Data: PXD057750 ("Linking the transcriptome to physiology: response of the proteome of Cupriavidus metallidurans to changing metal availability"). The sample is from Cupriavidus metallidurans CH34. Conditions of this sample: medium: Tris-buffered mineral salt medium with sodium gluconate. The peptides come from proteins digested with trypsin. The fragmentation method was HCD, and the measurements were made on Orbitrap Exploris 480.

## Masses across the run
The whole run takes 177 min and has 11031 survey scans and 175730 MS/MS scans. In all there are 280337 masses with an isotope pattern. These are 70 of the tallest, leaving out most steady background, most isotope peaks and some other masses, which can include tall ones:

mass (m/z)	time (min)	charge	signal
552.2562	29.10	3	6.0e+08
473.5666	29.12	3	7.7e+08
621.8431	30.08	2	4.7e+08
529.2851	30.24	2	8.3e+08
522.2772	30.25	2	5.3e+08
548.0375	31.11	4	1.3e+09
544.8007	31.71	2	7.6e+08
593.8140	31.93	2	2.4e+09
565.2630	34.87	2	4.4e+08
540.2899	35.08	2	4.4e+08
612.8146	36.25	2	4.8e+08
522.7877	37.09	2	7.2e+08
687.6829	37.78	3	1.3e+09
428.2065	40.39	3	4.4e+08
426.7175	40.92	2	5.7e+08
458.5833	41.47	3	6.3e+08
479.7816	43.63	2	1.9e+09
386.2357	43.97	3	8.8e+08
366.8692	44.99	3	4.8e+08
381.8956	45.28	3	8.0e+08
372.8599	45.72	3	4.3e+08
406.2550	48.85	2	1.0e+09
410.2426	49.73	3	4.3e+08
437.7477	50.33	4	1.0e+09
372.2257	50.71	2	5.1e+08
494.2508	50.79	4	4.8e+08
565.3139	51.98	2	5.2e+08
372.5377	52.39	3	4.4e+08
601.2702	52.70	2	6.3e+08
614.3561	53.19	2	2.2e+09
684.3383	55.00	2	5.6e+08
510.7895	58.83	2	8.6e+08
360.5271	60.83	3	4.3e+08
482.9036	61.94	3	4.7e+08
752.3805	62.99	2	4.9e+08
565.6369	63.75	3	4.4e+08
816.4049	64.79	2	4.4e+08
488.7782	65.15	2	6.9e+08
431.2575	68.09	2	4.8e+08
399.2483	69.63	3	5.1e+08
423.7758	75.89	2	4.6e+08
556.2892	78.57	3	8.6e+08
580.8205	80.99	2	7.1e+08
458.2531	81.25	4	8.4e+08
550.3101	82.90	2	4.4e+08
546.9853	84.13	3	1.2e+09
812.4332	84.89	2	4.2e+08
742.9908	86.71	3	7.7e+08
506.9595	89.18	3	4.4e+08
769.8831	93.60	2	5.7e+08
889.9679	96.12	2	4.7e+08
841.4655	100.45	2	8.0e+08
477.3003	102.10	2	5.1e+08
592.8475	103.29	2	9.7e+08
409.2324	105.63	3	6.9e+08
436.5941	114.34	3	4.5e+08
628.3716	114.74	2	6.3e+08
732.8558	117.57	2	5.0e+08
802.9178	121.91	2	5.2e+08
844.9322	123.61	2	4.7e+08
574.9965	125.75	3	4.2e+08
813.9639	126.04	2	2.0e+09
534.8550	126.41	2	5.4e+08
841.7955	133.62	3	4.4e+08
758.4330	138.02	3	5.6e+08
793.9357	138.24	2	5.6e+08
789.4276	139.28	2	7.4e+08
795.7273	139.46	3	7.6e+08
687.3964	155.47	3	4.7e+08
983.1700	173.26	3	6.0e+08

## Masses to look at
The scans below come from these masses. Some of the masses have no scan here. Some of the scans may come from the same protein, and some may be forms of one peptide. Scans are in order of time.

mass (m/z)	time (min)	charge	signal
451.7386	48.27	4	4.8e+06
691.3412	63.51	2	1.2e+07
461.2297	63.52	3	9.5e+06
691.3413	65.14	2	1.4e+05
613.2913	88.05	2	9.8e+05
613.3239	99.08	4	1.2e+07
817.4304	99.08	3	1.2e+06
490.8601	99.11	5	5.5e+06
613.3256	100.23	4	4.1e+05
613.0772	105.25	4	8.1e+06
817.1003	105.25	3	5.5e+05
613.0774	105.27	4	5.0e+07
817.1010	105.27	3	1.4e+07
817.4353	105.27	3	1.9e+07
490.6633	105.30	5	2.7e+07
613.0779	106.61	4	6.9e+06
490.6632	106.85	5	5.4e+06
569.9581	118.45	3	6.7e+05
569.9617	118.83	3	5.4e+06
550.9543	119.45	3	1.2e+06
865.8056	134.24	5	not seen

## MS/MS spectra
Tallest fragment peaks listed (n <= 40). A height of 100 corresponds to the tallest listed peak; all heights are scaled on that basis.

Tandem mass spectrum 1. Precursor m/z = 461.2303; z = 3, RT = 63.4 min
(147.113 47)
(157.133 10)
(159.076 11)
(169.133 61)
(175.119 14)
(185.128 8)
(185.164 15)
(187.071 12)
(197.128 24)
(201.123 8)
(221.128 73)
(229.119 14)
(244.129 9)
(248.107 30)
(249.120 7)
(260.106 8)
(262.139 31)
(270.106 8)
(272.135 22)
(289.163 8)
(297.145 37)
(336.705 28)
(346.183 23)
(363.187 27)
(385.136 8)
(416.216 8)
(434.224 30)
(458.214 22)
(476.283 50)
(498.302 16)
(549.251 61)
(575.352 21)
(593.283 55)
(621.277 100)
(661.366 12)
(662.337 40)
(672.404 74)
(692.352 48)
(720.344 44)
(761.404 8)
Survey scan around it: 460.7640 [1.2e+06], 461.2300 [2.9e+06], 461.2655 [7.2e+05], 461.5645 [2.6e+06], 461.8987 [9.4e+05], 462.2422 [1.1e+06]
Peptide: RDWYVIDATDK
Est. probability: 0.99
Ion assignments:
  147.113 y1
  262.139 y2
  363.187 y3
  434.224 y4
  549.251 y5
  662.337 y6
  761.404 y7
  272.135 b2
  458.214 b3
  621.277 b4
  720.344 b5
  244.129 y2-H2O
  416.216 y4-H2O
  593.283 a4
  692.352 a5

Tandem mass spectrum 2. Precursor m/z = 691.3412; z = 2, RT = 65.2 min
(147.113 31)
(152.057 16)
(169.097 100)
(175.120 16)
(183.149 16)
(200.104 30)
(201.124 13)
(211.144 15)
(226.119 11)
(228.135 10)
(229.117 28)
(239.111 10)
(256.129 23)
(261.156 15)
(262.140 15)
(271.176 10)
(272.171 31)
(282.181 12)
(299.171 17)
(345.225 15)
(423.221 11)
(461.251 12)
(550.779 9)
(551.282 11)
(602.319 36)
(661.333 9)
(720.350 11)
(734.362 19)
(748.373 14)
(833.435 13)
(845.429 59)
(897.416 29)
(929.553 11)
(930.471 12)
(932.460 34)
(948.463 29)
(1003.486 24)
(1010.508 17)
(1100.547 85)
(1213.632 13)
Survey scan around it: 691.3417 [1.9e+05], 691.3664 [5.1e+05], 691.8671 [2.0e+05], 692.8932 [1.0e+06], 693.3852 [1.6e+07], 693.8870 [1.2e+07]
Same neutral mass as scan 1, in a different charge state, but 2 min later. Recurring here: scan 1's b5, y1 and y2.
Peptide: RDWYVIDATDK
Est. probability: 0.90
Ion assignments:
  147.113 y1
  262.140 y2
  720.350 b5
  833.435 b6
  948.463 b7

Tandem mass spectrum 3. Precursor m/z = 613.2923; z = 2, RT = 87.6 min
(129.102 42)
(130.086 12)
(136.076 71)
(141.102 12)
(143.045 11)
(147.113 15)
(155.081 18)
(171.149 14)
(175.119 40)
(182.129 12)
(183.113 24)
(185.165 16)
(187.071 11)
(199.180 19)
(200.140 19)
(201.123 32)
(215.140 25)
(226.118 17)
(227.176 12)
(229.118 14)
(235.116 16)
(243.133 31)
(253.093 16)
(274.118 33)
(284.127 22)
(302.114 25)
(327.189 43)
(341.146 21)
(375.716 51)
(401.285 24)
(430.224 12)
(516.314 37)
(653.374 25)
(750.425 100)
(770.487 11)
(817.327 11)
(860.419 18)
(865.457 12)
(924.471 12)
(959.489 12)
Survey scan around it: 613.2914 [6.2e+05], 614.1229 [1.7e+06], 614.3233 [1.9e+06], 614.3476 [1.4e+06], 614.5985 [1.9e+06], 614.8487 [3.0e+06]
Peptide: DWYVIDATDK
Est. probability: 0.60
Runners-up: other - 0.40
Ion assignments:
  147.113 y1
  924.471 y8
  302.114 b2
  129.102 y1-H2O
  130.086 y1-NH3
  274.118 a2
  136.076 Imm-Y
Probable co-eluting peptide: QVLVHDGQVVNKGEMIVEGPADPHDILR/5 at m/z 613.92, with y1 175.119, y3 401.285, y4 516.314, y5 653.374, y6 750.425, y7 865.457

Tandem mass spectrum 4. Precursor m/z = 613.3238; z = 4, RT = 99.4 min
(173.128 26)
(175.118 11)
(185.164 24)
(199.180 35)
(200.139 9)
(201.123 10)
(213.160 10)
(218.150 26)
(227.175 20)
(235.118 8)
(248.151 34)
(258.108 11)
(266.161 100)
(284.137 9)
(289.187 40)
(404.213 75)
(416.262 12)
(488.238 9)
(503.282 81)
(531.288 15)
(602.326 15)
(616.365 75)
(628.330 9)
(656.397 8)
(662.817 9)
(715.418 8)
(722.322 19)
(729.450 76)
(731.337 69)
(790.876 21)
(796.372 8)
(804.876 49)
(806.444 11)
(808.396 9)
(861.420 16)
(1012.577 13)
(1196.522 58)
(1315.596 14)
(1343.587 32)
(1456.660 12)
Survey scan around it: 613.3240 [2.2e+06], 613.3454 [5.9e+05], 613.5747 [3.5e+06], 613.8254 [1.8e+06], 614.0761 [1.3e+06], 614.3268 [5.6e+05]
Peptide: HKPEFTPHVDTGDFIIIVN[+0.9840]AAK
Est. probability: 0.90
Ion assignments:
  218.150 y2
  289.187 y3
  404.213 y4
  503.282 y5
  616.365 y6
  729.450 y7
  266.161 b2
  731.337 b13++
  804.876 b14++
  861.420 b15++
  200.139 y2-H2O
  201.123 y2-NH3
  248.151 b2-H2O
  185.164 int IV-CO
  199.180 int II-CO
  213.160 int IV
  227.175 int II
  235.118 int PH
  258.108 int N[+0.9840]AA

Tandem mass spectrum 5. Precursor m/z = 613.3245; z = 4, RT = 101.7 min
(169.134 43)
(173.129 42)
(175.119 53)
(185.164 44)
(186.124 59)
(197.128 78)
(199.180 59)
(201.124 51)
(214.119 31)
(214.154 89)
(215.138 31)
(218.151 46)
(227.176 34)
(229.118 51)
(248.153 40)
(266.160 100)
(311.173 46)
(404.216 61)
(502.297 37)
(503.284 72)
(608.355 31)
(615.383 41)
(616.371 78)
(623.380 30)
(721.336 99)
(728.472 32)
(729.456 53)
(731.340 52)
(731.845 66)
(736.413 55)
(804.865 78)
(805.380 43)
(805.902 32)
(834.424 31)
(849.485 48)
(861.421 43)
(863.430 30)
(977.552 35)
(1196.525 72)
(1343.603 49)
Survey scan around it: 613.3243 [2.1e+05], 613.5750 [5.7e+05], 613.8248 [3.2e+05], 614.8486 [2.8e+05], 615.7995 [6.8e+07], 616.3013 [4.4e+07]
The same precursor as scan 4, but 2 min later. Recurring here: scan 4's b13++, b14++, b15++, y2, y4, y5, y6 and y7.
Peptide: HKPEFTPHVDTGDFIIIVN[+0.9840]AAK
Est. probability: 0.85
Runners-up: other - 0.15
Ion assignments:
  218.151 y2
  404.216 y4
  503.284 y5
  616.371 y6
  729.456 y7
  266.160 b2
  731.340 b13++
  804.865 b14++
  861.421 b15++
  201.124 y2-NH3
  248.153 b2-H2O
  731.845 b13++ isotope

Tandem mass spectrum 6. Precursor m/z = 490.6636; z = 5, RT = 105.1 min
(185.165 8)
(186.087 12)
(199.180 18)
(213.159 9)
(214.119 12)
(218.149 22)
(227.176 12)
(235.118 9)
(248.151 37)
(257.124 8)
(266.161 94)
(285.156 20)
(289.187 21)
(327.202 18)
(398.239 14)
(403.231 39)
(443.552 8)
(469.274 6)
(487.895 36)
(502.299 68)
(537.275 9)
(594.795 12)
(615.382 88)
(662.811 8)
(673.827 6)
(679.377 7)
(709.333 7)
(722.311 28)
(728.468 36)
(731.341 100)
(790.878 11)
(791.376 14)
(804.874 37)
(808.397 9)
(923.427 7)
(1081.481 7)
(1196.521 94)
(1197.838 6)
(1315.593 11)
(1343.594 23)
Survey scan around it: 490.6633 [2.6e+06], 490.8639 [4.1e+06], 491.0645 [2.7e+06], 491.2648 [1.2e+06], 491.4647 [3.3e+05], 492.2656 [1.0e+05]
Against scan 4, the neutral mass is about 0.98 Da lighter. The peaks in common include scan 4's b2, b13++, b14++, y2 and y3. Shifted by that mass: scan 4's y4 to 403.231, y5 to 502.299, y6 to 615.382, y7 to 728.468.
Peptide: HKPEFTPHVDTGDFIIIVNAAK
Est. probability: 0.99
Ion assignments:
  218.149 y2
  289.187 y3
  403.231 y4
  502.299 y5
  615.382 y6
  728.468 y7
  266.161 b2
  537.275 b9++
  594.795 b10++
  673.827 b12++
  731.341 b13++
  487.895 b13+++
  804.874 b14++
  248.151 b2-H2O
  185.165 int IV-CO
  186.087 int NA
  199.180 int II-CO
  213.159 int IV
  214.119 int VN
  227.176 int II
  235.118 int PH
  257.124 int NAA
  285.156 int VNA
  327.202 int IVN
  398.239 int IVNA
  709.333 int PEFTPH

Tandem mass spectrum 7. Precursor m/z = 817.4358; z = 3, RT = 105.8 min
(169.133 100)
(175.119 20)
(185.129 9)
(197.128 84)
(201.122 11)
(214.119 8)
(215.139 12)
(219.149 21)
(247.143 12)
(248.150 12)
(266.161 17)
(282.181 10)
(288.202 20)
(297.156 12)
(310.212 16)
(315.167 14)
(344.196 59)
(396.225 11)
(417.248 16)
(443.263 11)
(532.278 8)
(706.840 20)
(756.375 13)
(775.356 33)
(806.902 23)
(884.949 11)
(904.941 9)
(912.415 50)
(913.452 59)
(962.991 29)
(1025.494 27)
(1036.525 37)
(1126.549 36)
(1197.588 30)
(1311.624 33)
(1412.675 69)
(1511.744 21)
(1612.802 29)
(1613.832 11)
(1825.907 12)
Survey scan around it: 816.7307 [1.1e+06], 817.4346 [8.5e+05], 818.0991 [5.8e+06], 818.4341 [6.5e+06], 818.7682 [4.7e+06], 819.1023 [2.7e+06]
Peptide: unknown

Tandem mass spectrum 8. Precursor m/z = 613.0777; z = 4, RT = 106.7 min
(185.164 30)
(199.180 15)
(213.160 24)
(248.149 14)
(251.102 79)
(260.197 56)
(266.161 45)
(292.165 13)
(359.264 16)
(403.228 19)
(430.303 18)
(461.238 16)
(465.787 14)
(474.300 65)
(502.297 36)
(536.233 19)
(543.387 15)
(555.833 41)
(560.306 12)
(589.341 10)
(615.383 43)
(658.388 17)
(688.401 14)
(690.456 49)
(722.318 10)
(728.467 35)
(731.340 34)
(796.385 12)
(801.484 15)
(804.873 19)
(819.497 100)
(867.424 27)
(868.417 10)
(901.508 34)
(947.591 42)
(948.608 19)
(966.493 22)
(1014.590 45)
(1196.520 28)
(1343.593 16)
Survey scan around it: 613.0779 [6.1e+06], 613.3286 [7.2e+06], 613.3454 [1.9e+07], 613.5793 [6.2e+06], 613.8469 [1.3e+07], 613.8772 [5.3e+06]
Same neutral mass as scan 6, at another charge, but 2 min later. Recurring here: scan 6's b2, b13++, b14++, y4, y5, y6 and y7.
Peptide: HKPEFTPHVDTGDFIIIVNAAK
Est. probability: 0.90
Ion assignments:
  403.228 y4
  502.297 y5
  615.383 y6
  728.467 y7
  266.161 b2
  731.340 b13++
  804.873 b14++
  248.149 b2-H2O
Probable co-eluting peptide: DYKEFLAVLK/2 at m/z 613.34, with y2 260.197, y3 359.264, y4 430.303, b4 536.233, y5 543.387, y6 690.456, b6 796.385, y7 819.497, b7 867.424, y8 947.591, b8 966.493

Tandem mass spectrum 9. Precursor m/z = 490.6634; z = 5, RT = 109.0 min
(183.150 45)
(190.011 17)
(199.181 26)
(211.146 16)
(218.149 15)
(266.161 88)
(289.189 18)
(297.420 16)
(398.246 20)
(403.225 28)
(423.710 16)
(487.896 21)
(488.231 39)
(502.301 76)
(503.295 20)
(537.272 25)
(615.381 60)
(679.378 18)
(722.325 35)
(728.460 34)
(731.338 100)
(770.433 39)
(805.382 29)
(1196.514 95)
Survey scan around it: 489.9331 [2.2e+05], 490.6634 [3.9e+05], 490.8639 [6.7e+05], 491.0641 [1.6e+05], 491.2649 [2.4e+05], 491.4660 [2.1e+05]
The same precursor as scan 6, but 4 min later. Shared peaks include that scan's b13++, b13+++, y2, y3, y4, y5, y6 and y7.
Peptide: HKPEFTPHVDTGDFIIIVNAAK
Est. probability: 0.90
Ion assignments:
  218.149 y2
  289.189 y3
  403.225 y4
  502.301 y5
  615.381 y6
  728.460 y7
  266.161 b2
  537.272 b9++
  731.338 b13++
  487.896 b13+++
  722.325 b13-H2O++

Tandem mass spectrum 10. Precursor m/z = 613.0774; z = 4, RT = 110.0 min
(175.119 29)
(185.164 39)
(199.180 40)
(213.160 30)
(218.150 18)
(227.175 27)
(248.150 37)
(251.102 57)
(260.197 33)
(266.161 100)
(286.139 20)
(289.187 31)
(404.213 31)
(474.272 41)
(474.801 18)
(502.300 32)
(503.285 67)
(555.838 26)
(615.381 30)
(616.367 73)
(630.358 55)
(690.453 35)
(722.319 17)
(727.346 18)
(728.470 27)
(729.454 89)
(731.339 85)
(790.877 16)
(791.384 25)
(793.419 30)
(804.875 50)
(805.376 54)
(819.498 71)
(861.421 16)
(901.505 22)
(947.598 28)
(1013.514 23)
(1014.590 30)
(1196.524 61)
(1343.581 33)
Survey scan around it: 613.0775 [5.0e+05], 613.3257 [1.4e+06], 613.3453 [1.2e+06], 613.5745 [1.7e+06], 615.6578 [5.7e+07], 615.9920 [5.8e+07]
The same neutral mass as scan 9, in a different charge state. Recurring here: scan 9's b2, b13++, y2, y3, y5, y6 and y7.
Peptide: HKPEFTPHVDTGDFIIIVNAAK
Est. probability: 0.90
Ion assignments:
  218.150 y2
  289.187 y3
  502.300 y5
  615.381 y6
  728.470 y7
  266.161 b2
  731.339 b13++
  804.875 b14++
  861.421 b15++
  248.150 b2-H2O
  805.376 b14++ isotope

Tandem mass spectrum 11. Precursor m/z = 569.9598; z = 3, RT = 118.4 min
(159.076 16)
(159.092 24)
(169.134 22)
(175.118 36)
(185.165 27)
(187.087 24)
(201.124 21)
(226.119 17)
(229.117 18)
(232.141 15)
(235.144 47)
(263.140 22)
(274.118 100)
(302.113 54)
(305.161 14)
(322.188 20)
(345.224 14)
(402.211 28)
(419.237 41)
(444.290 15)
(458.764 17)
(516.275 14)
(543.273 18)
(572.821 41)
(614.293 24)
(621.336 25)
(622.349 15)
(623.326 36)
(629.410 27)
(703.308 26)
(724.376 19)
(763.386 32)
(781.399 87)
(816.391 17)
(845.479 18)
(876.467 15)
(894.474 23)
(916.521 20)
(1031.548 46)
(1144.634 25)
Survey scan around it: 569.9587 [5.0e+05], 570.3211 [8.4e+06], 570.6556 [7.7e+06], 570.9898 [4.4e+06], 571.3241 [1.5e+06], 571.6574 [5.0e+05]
Peptide: DWYVIDATDK[+57.0215]VLGR
Est. probability: 0.90
Ion assignments:
  175.118 y1
  232.141 y2
  345.224 y3
  444.290 y4
  629.410 y5
  845.479 y7
  916.521 y8
  458.764 y8++
  1031.548 y9
  516.275 y9++
  1144.634 y10
  572.821 y10++
  622.349 y11++
  302.113 b2
  274.118 a2
  201.124 int ID-CO
  229.117 int ID
  235.144 int YV-CO
  263.140 int YV
  159.092 Imm-W

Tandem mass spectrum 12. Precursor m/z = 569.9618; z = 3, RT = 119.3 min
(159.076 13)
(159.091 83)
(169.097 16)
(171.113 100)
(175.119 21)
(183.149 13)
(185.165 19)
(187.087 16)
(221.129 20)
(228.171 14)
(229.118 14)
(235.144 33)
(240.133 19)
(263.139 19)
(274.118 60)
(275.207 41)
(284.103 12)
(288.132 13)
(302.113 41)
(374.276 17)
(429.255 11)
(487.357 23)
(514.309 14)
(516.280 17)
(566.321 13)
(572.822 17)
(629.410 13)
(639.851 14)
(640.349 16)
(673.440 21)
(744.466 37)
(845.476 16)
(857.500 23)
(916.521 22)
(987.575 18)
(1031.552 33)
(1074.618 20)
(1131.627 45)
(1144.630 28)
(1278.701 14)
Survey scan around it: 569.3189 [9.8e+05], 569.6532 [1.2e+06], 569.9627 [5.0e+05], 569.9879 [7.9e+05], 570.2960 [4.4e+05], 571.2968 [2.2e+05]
The same precursor as scan 11. Recurring here: that scan's y1, y5, y7, y8, y9, y9++, y10 and y10++.
Peptide: DWYVIDATDK[+57.0215]VLGR
Est. probability: 0.70
Runners-up: other - 0.30
Ion assignments:
  175.119 y1
  629.410 y5
  845.476 y7
  916.521 y8
  1031.552 y9
  516.280 y9++
  1144.630 y10
  572.822 y10++
  302.113 b2
  284.103 b2-H2O
  274.118 a2
  159.091 Imm-W

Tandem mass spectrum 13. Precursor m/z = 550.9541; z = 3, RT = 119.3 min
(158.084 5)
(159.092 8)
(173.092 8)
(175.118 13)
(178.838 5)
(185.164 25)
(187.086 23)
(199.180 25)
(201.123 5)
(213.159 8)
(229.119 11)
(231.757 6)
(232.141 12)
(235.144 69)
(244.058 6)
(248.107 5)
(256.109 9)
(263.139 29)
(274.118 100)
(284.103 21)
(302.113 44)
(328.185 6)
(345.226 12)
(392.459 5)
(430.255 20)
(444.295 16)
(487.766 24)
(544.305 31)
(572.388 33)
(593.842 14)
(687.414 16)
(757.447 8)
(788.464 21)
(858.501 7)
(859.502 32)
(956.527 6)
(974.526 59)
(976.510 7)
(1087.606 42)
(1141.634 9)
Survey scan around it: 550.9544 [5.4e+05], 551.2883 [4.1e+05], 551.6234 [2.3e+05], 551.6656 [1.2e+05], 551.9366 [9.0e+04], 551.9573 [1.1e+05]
Relative to scan 11, this peptide measures about 57.02 Da lighter. The peaks in common include that scan's b2, y1, y2, y3 and y4. Shifted by that mass, divided by the ion's charge: that scan's y5 to 572.388, y7 to 788.464, y8 to 859.502, y8++ to 430.255, y9 to 974.526.
Peptide: DWYVIDATDKVLGR
Est. probability: 0.99
Ion assignments:
  175.118 y1
  232.141 y2
  345.226 y3
  444.295 y4
  572.388 y5
  687.414 y6
  788.464 y7
  859.502 y8
  430.255 y8++
  974.526 y9
  487.766 y9++
  1087.606 y10
  544.305 y10++
  593.842 y11++
  302.113 b2
  956.527 y9-H2O
  284.103 b2-H2O
  274.118 a2
  173.092 int AT
  185.164 int VI-CO
  201.123 int ID-CO
  213.159 int VI
  229.119 int ID
  235.144 int YV-CO
  263.139 int YV
  328.185 int VID
  159.092 Imm-W

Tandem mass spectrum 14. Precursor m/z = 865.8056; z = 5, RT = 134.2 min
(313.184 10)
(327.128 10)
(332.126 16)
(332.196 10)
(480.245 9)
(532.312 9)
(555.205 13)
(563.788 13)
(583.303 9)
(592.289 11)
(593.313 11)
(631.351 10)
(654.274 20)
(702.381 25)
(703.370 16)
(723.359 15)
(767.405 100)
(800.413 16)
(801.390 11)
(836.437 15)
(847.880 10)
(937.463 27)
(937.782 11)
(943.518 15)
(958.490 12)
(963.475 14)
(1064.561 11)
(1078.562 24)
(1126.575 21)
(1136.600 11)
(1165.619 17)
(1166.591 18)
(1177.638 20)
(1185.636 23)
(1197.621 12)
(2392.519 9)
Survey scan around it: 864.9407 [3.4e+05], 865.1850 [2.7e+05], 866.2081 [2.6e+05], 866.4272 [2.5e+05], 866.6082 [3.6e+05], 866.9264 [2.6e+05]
Peptide: unidentified

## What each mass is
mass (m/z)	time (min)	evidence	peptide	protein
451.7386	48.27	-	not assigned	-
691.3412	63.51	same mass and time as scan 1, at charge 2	RDWYVIDATDK	rplM
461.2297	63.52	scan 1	RDWYVIDATDK	rplM
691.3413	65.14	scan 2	RDWYVIDATDK	rplM
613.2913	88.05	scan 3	DWYVIDATDK (uncertain)	rplM, if the peptide is right
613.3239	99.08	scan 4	HKPEFTPHVDTGDFIIIVN[+0.9840]AAK	rplM
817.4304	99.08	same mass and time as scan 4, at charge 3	HKPEFTPHVDTGDFIIIVN[+0.9840]AAK	rplM
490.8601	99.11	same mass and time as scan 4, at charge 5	HKPEFTPHVDTGDFIIIVN[+0.9840]AAK	rplM
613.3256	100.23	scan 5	HKPEFTPHVDTGDFIIIVN[+0.9840]AAK	rplM
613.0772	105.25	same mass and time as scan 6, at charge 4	HKPEFTPHVDTGDFIIIVNAAK	rplM
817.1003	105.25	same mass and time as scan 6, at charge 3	HKPEFTPHVDTGDFIIIVNAAK	rplM
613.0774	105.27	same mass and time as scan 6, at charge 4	HKPEFTPHVDTGDFIIIVNAAK	rplM
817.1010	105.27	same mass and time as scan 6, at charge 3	HKPEFTPHVDTGDFIIIVNAAK	rplM
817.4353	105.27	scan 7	not assigned	-
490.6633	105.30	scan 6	HKPEFTPHVDTGDFIIIVNAAK	rplM
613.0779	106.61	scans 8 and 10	HKPEFTPHVDTGDFIIIVNAAK	rplM
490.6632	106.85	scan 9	HKPEFTPHVDTGDFIIIVNAAK	rplM
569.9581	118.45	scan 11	DWYVIDATDK[+57.0215]VLGR	rplM
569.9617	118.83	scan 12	DWYVIDATDK[+57.0215]VLGR (uncertain)	rplM, if the peptide is right
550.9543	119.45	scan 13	DWYVIDATDKVLGR	rplM
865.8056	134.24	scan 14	not assigned	-

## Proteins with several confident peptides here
- Scans 1, 2, 4, 5, 6, 8, 9, 10, 11 and 13: 3 peptides of Large ribosomal subunit protein uL13 (rplM, Q1LRD0). These scans cover residues 13-27 and 40-61 of its 142 residues. Scans 3 and 12 may belong here too.